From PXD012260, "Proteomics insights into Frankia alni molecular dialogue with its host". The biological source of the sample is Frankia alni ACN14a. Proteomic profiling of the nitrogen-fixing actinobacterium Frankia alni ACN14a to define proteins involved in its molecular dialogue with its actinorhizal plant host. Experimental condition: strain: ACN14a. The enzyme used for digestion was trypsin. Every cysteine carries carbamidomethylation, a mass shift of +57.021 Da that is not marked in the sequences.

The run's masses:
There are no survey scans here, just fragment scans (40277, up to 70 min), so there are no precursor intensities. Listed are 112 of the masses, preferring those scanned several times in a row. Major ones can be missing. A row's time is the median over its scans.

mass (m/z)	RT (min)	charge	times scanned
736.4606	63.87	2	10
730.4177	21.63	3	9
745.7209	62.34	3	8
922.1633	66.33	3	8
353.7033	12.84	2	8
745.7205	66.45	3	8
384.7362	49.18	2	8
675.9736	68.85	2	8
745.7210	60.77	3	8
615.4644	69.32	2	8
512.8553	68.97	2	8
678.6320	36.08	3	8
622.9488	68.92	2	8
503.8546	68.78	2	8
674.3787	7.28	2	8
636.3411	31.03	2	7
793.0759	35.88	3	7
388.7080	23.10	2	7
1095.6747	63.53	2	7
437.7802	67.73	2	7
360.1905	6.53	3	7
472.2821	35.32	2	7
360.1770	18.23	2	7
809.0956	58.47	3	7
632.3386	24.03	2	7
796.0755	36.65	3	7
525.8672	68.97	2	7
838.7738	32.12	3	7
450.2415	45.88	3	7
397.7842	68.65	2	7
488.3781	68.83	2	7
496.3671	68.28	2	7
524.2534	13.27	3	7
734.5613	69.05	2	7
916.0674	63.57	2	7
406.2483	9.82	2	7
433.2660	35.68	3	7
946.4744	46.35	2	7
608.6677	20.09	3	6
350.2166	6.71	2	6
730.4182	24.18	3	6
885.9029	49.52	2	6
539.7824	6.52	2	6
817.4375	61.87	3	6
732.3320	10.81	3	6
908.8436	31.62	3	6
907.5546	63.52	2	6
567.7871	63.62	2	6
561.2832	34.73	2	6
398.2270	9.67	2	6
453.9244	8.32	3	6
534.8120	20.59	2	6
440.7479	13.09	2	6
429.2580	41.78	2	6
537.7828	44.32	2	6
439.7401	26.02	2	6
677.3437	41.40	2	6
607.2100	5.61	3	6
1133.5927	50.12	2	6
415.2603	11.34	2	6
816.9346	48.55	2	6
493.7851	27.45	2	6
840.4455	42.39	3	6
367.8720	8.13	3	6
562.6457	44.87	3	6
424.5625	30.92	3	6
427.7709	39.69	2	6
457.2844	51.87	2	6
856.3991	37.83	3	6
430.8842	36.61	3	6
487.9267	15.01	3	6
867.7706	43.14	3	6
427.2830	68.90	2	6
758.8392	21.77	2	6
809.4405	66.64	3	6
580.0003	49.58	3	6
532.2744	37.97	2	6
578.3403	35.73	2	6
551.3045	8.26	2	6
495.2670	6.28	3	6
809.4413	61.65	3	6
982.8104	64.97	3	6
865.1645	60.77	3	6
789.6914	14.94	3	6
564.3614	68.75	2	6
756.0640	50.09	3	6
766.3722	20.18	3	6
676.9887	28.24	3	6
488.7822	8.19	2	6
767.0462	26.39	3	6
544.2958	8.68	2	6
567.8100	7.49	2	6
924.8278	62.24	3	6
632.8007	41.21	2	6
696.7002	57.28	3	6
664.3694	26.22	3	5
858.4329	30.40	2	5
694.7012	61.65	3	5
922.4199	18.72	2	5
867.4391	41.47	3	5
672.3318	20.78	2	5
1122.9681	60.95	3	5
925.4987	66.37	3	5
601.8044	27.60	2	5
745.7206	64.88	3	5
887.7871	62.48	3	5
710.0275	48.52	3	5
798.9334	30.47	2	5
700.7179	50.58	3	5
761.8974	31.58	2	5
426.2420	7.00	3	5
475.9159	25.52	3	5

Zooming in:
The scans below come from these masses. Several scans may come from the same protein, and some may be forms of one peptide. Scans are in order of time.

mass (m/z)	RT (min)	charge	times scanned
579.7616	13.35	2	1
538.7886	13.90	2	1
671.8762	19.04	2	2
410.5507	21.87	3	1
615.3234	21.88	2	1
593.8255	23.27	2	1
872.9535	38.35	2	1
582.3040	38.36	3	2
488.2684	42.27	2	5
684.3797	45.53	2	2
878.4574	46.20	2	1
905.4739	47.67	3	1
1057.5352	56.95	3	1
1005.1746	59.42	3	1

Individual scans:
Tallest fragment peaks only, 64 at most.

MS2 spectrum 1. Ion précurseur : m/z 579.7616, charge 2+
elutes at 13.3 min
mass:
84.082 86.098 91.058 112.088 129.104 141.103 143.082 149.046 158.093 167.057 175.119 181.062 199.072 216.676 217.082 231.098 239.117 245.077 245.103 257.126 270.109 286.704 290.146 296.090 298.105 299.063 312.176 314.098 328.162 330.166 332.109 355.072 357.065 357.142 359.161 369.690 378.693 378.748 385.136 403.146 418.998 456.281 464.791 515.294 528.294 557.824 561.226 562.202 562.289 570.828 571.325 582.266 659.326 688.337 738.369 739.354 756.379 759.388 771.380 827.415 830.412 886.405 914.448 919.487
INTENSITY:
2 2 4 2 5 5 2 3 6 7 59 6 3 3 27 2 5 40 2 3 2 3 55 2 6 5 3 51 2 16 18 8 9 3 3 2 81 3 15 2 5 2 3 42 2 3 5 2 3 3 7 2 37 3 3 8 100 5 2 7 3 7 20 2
Fragment ions: 175.119 = y1, 312.176 = y2, 659.326 = y5, 330.166 = y5^2, 756.379 = y6, 378.693 = y6^2, 827.415 = y7, 914.448 = y8, 245.077 = b2, 332.109 = b3, 403.146 = b4, 158.093 = y1-NH3, 738.369 = y6-H2O, 739.354 = y6-NH3, 369.690 = y6-H2O^2, 314.098 = b3-H2O, 385.136 = b4-H2O, 217.082 = a2, 582.266 = internal PPSYH, 112.088 = imm. R-NH3
Call: DESAPPSYHR [99%]

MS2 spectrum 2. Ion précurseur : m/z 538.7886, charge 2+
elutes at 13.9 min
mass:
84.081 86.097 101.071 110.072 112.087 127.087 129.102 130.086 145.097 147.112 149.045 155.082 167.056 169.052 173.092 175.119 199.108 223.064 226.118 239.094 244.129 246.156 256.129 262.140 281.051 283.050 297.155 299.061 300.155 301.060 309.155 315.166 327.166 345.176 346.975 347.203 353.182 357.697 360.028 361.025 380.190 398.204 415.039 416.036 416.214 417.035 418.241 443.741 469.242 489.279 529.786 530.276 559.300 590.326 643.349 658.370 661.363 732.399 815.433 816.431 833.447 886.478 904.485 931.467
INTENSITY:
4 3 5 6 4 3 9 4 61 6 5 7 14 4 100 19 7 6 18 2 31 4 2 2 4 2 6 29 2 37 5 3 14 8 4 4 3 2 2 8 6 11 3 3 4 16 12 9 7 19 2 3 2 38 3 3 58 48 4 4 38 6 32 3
Fragment ions: 175.119 = y1, 246.156 = y2, 347.203 = y3, 418.241 = y4, 489.279 = y5, 590.326 = y6, 661.363 = y7, 732.399 = y8, 833.447 = y9, 904.485 = y10, 173.092 = b2, 244.129 = b3, 345.176 = b4, 416.214 = b5, 643.349 = y7-H2O, 357.697 = y8-H2O^2, 815.433 = y9-H2O, 886.478 = y10-H2O, 443.741 = y10-H2O^2, 155.082 = b2-H2O, 226.118 = b3-H2O, 327.166 = b4-H2O, 398.204 = b5-H2O, 469.242 = b6-H2O, 145.097 = a2, 529.786 = parent-H2O^2, 530.276 = parent-NH3^2, 315.166 = internal AATA, 112.087 = imm. R-NH3, 816.431 = y9-H2O M+1
Call: TAATAATAATAR [99%]

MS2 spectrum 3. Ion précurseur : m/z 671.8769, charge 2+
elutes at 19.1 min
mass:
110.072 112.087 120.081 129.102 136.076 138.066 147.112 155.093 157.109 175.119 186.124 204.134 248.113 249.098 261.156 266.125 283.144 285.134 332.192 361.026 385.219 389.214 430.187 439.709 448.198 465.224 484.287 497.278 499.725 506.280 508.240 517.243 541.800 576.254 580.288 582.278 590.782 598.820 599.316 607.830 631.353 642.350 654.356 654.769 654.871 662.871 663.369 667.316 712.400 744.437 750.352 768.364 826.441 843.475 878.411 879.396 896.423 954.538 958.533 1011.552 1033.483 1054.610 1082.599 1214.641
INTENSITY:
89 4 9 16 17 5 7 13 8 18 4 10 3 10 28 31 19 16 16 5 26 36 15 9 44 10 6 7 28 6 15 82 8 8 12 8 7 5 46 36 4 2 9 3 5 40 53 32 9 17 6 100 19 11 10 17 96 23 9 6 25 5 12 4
Fragment ions: 147.112 = y1, 204.134 = y2, 261.156 = y3, 332.192 = y4, 389.214 = y5, 631.353 = y7, 744.437 = y8, 958.533 = y10, 385.219 = b3, 484.287 = b4, 599.316 = b5, 712.400 = b6, 826.441 = b7, 954.538 = b8, 1011.552 = b9, 506.280 = b9^2, 1082.599 = b10, 541.800 = b10^2, 598.820 = b12^2, 129.102 = y1-H2O, 186.124 = y2-H2O, 497.278 = b9-H2O^2, 662.871 = parent-H2O^2, 112.087 = imm. R-NH3, 663.369 = parent-H2O^2 M+1
Call: RIDVDLNKGAGGK [99%]
Likely co-fragmented peptide: YFHQTSGSNFR, 2+, precursor 672.31. Ions: 175.119 = y1, 448.198 = b3, 576.254 = b4, 667.316 = y6, 768.364 = y7, 896.423 = y8, 1033.483 = y9

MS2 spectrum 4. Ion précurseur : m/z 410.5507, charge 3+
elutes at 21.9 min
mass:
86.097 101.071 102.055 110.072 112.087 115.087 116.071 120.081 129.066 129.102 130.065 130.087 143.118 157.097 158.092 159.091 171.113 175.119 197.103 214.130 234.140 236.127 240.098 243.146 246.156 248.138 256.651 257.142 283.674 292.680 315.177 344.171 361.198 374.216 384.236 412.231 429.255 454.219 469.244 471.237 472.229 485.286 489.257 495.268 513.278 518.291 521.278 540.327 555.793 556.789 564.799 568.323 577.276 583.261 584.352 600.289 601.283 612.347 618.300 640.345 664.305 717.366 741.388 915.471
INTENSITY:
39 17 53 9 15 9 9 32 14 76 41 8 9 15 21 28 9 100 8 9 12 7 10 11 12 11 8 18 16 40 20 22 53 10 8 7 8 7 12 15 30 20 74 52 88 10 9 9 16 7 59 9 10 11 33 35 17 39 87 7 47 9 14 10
Fragment ions: 175.119 = y1, 361.198 = y2, 489.257 = y3, 618.300 = y4, 717.366 = y5, 915.471 = y7, 564.799 = y9^2, 315.177 = b3, 158.092 = b3^2, 412.231 = b4, 513.278 = b5, 257.142 = b5^2, 612.347 = b6, 741.388 = b7, 344.171 = y2-NH3, 472.229 = y3-NH3, 600.289 = y4-H2O, 555.793 = y9-H2O^2, 495.268 = b5-H2O, 248.138 = b5-H2O^2, 384.236 = a4, 485.286 = a5, 584.352 = a6, 214.130 = internal GR, 101.071 = imm. Q, 102.055 = imm. E, 112.087 = imm. R-NH3, 159.091 = imm. W
Call: TGRPTVEQWR [99%]

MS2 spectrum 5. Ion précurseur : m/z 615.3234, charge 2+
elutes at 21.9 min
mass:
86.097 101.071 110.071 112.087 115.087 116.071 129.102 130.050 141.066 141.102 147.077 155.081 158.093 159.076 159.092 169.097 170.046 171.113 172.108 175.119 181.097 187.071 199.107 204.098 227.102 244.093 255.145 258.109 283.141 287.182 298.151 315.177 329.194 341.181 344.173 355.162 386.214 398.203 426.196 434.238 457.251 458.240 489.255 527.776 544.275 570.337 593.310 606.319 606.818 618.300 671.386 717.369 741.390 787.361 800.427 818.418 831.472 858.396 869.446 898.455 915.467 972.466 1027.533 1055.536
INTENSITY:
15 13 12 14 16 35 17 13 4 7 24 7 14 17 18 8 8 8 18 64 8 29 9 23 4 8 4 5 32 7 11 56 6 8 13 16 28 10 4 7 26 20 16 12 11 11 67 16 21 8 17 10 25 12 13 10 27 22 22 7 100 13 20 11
Same neutral mass as scan 4, in a different charge state and at about the same time. Shared peaks include scan 4's b3, b7, y1, y3, y4, y5 and y7.
Fragment ions: 175.119 = y1, 489.255 = y3, 618.300 = y4, 717.369 = y5, 818.418 = y6, 915.467 = y7, 458.240 = y7^2, 159.076 = b2, 315.177 = b3, 741.390 = b7, 869.446 = b8, 1055.536 = b9, 158.093 = y1-NH3, 344.173 = y2-NH3, 527.776 = y8-NH3^2, 141.066 = b2-H2O, 298.151 = b3-NH3, 287.182 = a3, 1027.533 = a9, 606.319 = parent-H2O^2, 171.113 = internal PT-CO, 181.097 = internal PT-H2O, 199.107 = internal PT, 258.109 = internal EQ, 101.071 = imm. Q, 112.087 = imm. R-NH3, 159.092 = imm. W, 606.818 = parent-H2O^2 M+1
Call: TGRPTVEQWR [99%]

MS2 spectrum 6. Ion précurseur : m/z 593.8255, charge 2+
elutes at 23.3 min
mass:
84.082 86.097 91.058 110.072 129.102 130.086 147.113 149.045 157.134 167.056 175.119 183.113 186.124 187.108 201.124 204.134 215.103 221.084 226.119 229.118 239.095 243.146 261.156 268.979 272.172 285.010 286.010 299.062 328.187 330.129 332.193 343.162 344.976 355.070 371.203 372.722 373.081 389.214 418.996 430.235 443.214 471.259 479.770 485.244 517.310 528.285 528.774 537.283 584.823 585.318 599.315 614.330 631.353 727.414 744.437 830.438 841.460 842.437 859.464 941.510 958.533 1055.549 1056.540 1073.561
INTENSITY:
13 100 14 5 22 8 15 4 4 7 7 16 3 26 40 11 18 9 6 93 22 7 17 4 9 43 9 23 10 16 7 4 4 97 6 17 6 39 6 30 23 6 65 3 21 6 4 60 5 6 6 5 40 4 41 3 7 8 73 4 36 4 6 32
Compared with scan 3, the neutral mass is about 156.10 Da lighter. Shared peaks include that scan's y1, y2, y3, y4, y5, y7, y8 and y10. Moved by the same mass: scan 3's b3 to 229.118 (b2 here), b4 to 328.187 (b3 here), b5 to 443.214 (b4 here).
Fragment ions: 147.113 = y1, 204.134 = y2, 261.156 = y3, 332.193 = y4, 389.214 = y5, 517.310 = y6, 631.353 = y7, 744.437 = y8, 372.722 = y8^2, 859.464 = y9, 430.235 = y9^2, 958.533 = y10, 479.770 = y10^2, 1073.561 = y11, 537.283 = y11^2, 229.118 = b2, 328.187 = b3, 443.214 = b4, 129.102 = y1-H2O, 130.086 = y1-NH3, 186.124 = y2-H2O, 187.108 = y2-NH3, 243.146 = y3-H2O, 614.330 = y7-NH3, 727.414 = y8-NH3, 841.460 = y9-H2O, 842.437 = y9-NH3, 941.510 = y10-NH3, 471.259 = y10-NH3^2, 1055.549 = y11-H2O, 1056.540 = y11-NH3, 528.774 = y11-NH3^2, 201.124 = a2, 584.823 = parent-H2O^2, 585.318 = parent-NH3^2, 215.103 = internal DV, 330.129 = internal DVD, 343.162 = internal DLN, 371.203 = internal NKGA, 84.082 = imm. K-NH3, 86.097 = imm. L/I
Call: IDVDLNKGAGGK [99%]

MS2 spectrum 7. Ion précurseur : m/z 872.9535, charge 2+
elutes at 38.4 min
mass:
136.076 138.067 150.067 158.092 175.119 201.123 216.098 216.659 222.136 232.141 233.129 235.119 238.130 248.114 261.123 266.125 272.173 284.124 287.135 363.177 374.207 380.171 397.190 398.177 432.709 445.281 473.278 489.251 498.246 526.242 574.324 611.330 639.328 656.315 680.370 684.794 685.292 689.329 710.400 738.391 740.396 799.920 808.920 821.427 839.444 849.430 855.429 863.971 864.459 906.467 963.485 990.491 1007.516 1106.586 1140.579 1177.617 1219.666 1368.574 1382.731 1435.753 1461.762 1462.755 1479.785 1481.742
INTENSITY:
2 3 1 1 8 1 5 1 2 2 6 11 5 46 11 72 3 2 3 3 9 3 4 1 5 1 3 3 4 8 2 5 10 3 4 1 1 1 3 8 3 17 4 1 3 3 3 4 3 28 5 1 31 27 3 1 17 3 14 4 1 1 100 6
Fragment ions: 175.119 = y1, 680.370 = y6, 906.467 = y8, 1007.516 = y9, 1106.586 = y10, 1219.666 = y11, 1382.731 = y12, 1479.785 = y13, 740.396 = y13^2, 808.920 = y14^2, 266.125 = b3, 363.177 = b4, 526.242 = b5, 639.328 = b6, 738.391 = b7, 839.444 = b8, 158.092 = y1-NH3, 990.491 = y9-NH3, 1461.762 = y13-H2O, 1462.755 = y13-NH3, 799.920 = y14-H2O^2, 248.114 = b3-H2O, 821.427 = b8-H2O, 656.315 = b12-H2O^2, 1481.742 = b14-H2O, 238.130 = a3, 498.246 = a5, 611.330 = a6, 710.400 = a7, 201.123 = internal VT, 233.129 = internal PY-CO, 235.119 = internal HP, 261.123 = internal PY, 374.207 = internal PYL, 473.278 = internal PYLV, 574.324 = internal PYLVT, 136.076 = imm. Y
Call: GAHPYLVTPEYTVAAR [99%]

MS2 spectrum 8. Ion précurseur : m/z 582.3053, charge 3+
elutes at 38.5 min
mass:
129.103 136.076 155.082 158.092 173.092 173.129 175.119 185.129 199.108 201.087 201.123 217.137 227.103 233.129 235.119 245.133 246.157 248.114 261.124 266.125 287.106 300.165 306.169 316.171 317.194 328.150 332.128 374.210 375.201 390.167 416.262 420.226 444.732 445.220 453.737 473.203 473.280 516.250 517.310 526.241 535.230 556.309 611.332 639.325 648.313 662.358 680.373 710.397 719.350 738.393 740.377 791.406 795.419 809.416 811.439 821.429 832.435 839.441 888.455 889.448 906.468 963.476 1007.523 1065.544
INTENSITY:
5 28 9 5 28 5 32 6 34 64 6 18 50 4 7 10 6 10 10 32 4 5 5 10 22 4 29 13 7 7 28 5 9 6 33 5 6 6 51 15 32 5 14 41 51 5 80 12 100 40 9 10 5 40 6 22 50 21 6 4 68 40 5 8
Same neutral mass as scan 7, in a different charge state and at about the same time. Shared peaks include that scan's b5, b6, b7, b8, y1, y6, y8 and y9.
Fragment ions: 175.119 = y1, 246.157 = y2, 317.194 = y3, 416.262 = y4, 517.310 = y5, 680.373 = y6, 809.416 = y7, 906.468 = y8, 453.737 = y8^2, 1007.523 = y9, 266.125 = b3, 526.241 = b5, 639.325 = b6, 738.393 = b7, 839.441 = b8, 420.226 = b8^2, 1065.544 = b10, 158.092 = y1-NH3, 300.165 = y3-NH3, 662.358 = y6-H2O, 791.406 = y7-H2O, 888.455 = y8-H2O, 889.448 = y8-NH3, 444.732 = y8-H2O^2, 445.220 = y8-NH3^2, 248.114 = b3-H2O, 821.429 = b8-H2O, 611.332 = a6, 710.397 = a7, 173.129 = internal VT-CO, 199.108 = internal TP, 201.123 = internal VT, 227.103 = internal PE, 233.129 = internal PY-CO, 235.119 = internal HP, 261.124 = internal PY, 328.150 = internal TPE, 374.210 = internal PYL, 390.167 = internal PEY, 473.280 = internal PYLV, 136.076 = imm. Y
Call: GAHPYLVTPEYTVAAR [99%]
Likely co-fragmented peptide: AEMLAICAER, 2+, precursor 582.28. Ions: 201.087 = b2, 332.128 = b3, 375.201 = y3, 516.250 = b5, 535.230 = y4, 648.313 = y5, 719.350 = y6, 832.435 = y7, 963.476 = y8

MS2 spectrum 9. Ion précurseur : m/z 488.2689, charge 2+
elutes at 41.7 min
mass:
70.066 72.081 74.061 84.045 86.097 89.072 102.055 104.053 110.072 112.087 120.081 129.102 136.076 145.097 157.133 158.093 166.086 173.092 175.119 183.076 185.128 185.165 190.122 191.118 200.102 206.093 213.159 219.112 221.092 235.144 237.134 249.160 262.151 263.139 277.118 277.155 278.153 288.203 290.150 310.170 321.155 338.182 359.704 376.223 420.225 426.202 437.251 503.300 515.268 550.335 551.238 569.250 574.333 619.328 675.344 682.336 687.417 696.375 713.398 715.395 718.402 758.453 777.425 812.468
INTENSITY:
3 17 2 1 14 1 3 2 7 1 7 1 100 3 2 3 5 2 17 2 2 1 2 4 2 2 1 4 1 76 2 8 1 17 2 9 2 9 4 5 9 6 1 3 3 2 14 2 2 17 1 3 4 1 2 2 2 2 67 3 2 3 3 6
Fragment ions: 175.119 = y1, 338.182 = y2, 437.251 = y3, 550.335 = y4, 713.398 = y5, 812.468 = y6, 263.139 = b2, 426.202 = b3, 158.093 = y1-NH3, 321.155 = y2-NH3, 420.225 = y3-NH3, 696.375 = y5-NH3, 235.144 = a2, 185.165 = internal LV-CO, 213.159 = internal LV, 249.160 = internal YL-CO, 277.155 = internal YL, 376.223 = internal VYL, 72.081 = imm. V, 86.097 = imm. L/I, 112.087 = imm. R-NH3, 136.076 = imm. Y
Call: YVYLVYR [99%]

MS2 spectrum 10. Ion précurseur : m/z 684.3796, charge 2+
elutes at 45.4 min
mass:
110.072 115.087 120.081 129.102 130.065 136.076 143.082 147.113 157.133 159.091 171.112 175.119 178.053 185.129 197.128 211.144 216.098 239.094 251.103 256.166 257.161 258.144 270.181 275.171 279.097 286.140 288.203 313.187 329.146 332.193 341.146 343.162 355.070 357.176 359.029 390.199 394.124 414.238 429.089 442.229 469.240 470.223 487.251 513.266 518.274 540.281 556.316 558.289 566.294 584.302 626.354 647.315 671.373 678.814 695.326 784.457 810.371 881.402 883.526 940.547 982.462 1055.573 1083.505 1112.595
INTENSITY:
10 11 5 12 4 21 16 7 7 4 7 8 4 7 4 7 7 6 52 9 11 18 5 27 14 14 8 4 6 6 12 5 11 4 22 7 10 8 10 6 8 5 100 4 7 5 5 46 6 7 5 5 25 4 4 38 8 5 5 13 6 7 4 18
Fragment ions: 147.113 = y1, 275.171 = y2, 390.199 = y3, 487.251 = y4, 558.289 = y5, 671.373 = y6, 784.457 = y7, 883.526 = y8, 940.547 = y9, 1055.573 = y10, 1112.595 = y11, 143.082 = b2, 256.166 = b3, 313.187 = b4, 584.302 = b7, 129.102 = y1-H2O, 257.161 = y2-H2O, 258.144 = y2-NH3, 469.240 = y4-H2O, 470.223 = y4-NH3, 540.281 = y5-H2O, 566.294 = b7-H2O, 115.087 = a2, 157.133 = internal AL-CO, 171.112 = internal LG, 185.129 = internal AL, 270.181 = internal GVL, 286.140 = internal LGD, 329.146 = internal GDGV, 341.146 = internal PDQ, 343.162 = internal LGDG, 357.176 = internal ALGD
Call: AALGDGVLLAPDQK [99%]

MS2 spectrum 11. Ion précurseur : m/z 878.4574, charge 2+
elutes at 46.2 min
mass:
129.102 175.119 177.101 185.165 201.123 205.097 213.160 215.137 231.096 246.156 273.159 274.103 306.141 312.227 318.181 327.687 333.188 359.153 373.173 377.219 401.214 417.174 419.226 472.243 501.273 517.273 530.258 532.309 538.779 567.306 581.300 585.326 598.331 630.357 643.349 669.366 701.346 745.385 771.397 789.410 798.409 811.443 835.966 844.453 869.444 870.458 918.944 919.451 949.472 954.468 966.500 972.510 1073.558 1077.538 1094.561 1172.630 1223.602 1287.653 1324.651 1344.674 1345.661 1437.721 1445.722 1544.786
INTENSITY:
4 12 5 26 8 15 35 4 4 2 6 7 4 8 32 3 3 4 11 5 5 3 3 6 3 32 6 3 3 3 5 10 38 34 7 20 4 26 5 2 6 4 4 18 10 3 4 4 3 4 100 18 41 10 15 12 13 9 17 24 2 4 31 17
Fragment ions: 175.119 = y1, 246.156 = y2, 333.188 = y3, 501.273 = y5, 598.331 = y6, 669.366 = y7, 798.409 = y8, 869.444 = y9, 966.500 = y10, 1094.561 = y11, 1223.602 = y12, 1324.651 = y13, 1437.721 = y14, 205.097 = b2, 318.181 = b3, 532.309 = b5, 789.410 = b7, 581.300 = y6-NH3, 949.472 = y10-NH3, 1077.538 = y11-NH3, 538.779 = y11-H2O^2, 643.349 = b6-H2O, 771.397 = b7-H2O, 177.101 = a2, 215.137 = internal LT, 231.096 = internal TE, 359.153 = internal TEQ, 472.243 = internal LTEQ
Call: GFLLTEQPAEAPPASAR at M+1 [99%]

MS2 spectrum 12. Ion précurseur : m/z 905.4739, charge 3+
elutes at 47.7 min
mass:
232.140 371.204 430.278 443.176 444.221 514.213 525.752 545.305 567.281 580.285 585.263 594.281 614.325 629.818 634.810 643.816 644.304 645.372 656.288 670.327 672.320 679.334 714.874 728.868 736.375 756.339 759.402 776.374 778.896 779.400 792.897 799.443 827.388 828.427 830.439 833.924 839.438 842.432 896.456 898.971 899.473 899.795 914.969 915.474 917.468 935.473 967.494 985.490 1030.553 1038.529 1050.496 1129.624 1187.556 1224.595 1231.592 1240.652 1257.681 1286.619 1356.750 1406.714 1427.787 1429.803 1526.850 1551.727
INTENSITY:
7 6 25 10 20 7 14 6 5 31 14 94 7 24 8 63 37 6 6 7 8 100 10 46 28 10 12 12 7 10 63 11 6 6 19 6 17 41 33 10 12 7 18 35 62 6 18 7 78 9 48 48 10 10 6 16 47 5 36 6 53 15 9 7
Fragment ions: 430.278 = y4, 545.305 = y5, 759.402 = y7, 830.439 = y8, 917.468 = y9, 1030.553 = y10, 1129.624 = y11, 1257.681 = y12, 1356.750 = y13, 1427.787 = y14, 1526.850 = y15, 371.204 = b3, 736.375 = b6, 935.473 = b9, 1050.496 = b10, 525.752 = b10^2, 1187.556 = b11, 594.281 = b11^2, 1286.619 = b12, 643.816 = b12^2, 679.334 = b13^2, 728.868 = b14^2, 792.897 = b15^2, 842.432 = b16^2, 898.971 = b17^2, 1240.652 = y12-NH3, 1038.529 = y21-NH3^2, 634.810 = b12-H2O^2, 670.327 = b13-H2O^2, 833.924 = b16-NH3^2, 899.473 = b17^2 M+1
Call: VRDHLDAGADHVAVQVISADVDLAAR at M+1 [99%]

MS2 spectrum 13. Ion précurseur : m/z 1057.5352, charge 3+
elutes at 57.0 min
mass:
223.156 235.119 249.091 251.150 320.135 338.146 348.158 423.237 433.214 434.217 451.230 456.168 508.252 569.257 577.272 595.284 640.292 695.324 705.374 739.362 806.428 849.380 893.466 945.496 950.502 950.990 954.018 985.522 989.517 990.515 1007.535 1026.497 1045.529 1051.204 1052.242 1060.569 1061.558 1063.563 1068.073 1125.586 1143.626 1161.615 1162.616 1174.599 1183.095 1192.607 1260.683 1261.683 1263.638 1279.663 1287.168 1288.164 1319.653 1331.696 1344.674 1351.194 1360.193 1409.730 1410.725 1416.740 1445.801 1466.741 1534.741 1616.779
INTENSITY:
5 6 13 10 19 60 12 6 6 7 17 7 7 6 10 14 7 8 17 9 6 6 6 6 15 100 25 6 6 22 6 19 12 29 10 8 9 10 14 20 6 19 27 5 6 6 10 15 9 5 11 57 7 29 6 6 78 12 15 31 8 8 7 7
Fragment ions: 1409.730 = y12, 705.374 = y12^2, 954.018 = y17^2, 1068.073 = y19^2, 1125.586 = y20^2, 1183.095 = y21^2, 1288.164 = y23^2, 1360.193 = y25^2, 1416.740 = y26^2, 990.515 = y27^3, 338.146 = b3, 451.230 = b4, 508.252 = b5, 595.284 = b6, 945.496 = y17-NH3^2, 1279.663 = y23-NH3^2, 1351.194 = y25-H2O^2, 320.135 = b3-H2O, 577.272 = b6-H2O, 423.237 = a4, 1051.204 = parent-H2O^3, 223.156 = internal HL-CO, 251.150 = internal HL, 1410.725 = y12 M+1
Call: EAHLGSPIDDLDVILGDNSGIQPQAPWRR at M+1 [90%]

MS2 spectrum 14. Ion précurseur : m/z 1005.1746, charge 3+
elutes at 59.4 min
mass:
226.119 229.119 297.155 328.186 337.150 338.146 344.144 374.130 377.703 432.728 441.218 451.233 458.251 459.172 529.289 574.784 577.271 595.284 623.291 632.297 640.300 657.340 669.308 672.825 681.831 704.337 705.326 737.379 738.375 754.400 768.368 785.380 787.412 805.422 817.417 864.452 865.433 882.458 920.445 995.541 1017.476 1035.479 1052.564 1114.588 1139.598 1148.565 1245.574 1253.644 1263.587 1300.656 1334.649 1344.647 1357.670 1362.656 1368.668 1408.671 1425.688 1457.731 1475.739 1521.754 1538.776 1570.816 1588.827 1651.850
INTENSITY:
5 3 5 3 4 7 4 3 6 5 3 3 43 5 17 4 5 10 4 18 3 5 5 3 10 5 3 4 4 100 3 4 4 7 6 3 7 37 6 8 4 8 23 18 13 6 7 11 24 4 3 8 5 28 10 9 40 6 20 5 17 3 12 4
Fragment ions: 458.251 = y3, 529.289 = y4, 754.400 = y6, 377.703 = y6^2, 882.458 = y7, 995.541 = y8, 1052.564 = y9, 1139.598 = y10, 1253.644 = y11, 1368.668 = y12, 1425.688 = y13, 1538.776 = y14, 1651.850 = y15, 338.146 = b3, 451.233 = b4, 226.119 = b4^2, 595.284 = b6, 805.422 = b8, 920.445 = b9, 1035.479 = b10, 1148.565 = b11, 574.784 = b11^2, 1263.587 = b12, 632.297 = b12^2, 1362.656 = b13, 681.831 = b13^2, 1475.739 = b14, 738.375 = b14^2, 1588.827 = b15, 737.379 = y6-NH3, 865.433 = y7-NH3, 1408.671 = y13-NH3, 704.337 = y13-H2O^2, 1521.754 = y14-NH3, 577.271 = b6-H2O, 787.412 = b8-H2O, 1245.574 = b12-H2O, 623.291 = b12-H2O^2, 1344.647 = b13-H2O, 672.825 = b13-H2O^2, 1457.731 = b14-H2O, 1570.816 = b15-H2O, 229.119 = internal ID, 297.155 = internal PQA, 328.186 = internal LDV, 344.144 = internal IDD, 374.130 = internal GDNS, 459.172 = internal DDLD, 669.308 = internal PIDDLD
Call: EAHLGSPIDDLDVILGDNSGIQPQAPWR [99%]
Likely co-fragmented peptide: AVGIDLGTTNSVVSVLEGGEPTVIANAEGSR, 3+, precursor 1004.86. Ions: 817.417 = y8, 1114.588 = y11, 1300.656 = y13, 1357.670 = y14

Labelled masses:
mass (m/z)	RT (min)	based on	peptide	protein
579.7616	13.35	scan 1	DESAPPSYHR	MABP domain-containing protein (Q0RTL0)
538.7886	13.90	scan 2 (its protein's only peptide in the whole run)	TAATAATAATAR	TetR-family transcriptional regulator (Q0RIP8) (rests on one peptide)
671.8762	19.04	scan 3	RIDVDLNKGAGGK	MABP domain-containing protein (Q0RTL0)
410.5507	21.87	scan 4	TGRPTVEQWR	Luciferase-like domain-containing protein (Q0RJG0)
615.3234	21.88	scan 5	TGRPTVEQWR	Luciferase-like domain-containing protein (Q0RJG0)
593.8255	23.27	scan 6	IDVDLNKGAGGK	MABP domain-containing protein (Q0RTL0)
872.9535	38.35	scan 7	GAHPYLVTPEYTVAAR	Luciferase-like domain-containing protein (Q0RJG0)
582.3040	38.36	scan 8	GAHPYLVTPEYTVAAR	Luciferase-like domain-containing protein (Q0RJG0)
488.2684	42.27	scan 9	YVYLVYR	MABP domain-containing protein (Q0RTL0)
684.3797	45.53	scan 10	AALGDGVLLAPDQK	Luciferase-like domain-containing protein (Q0RJG0)
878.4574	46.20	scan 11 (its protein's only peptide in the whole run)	GFLLTEQPAEAPPASAR at M+1	TetR-family transcriptional regulator (Q0RIP8) (rests on one peptide)
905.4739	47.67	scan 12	VRDHLDAGADHVAVQVISADVDLAAR at M+1	Luciferase-like domain-containing protein (Q0RJG0)
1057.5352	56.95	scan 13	EAHLGSPIDDLDVILGDNSGIQPQAPWRR at M+1	MABP domain-containing protein (Q0RTL0)
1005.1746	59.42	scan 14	EAHLGSPIDDLDVILGDNSGIQPQAPWR	MABP domain-containing protein (Q0RTL0)

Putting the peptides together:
- Scans 1, 3, 6, 9, 13 and 14: 6 peptides of MABP domain-containing protein (FRAAL0413, Q0RTL0). These scans cover residues 58-67 and 88-135 of its 137 residues.
- Scans 2 and 11: 2 peptides of TetR-family transcriptional regulator (FRAAL3977, Q0RIP8). These scans cover residues 123-139 and 155-166 of its 214 residues.
- Scans 4, 5, 7, 8, 10 and 12: 4 peptides of Luciferase-like domain-containing protein (FRAAL3709, Q0RJG0). These scans cover residues 147-176 and 242-277 of its 284 residues.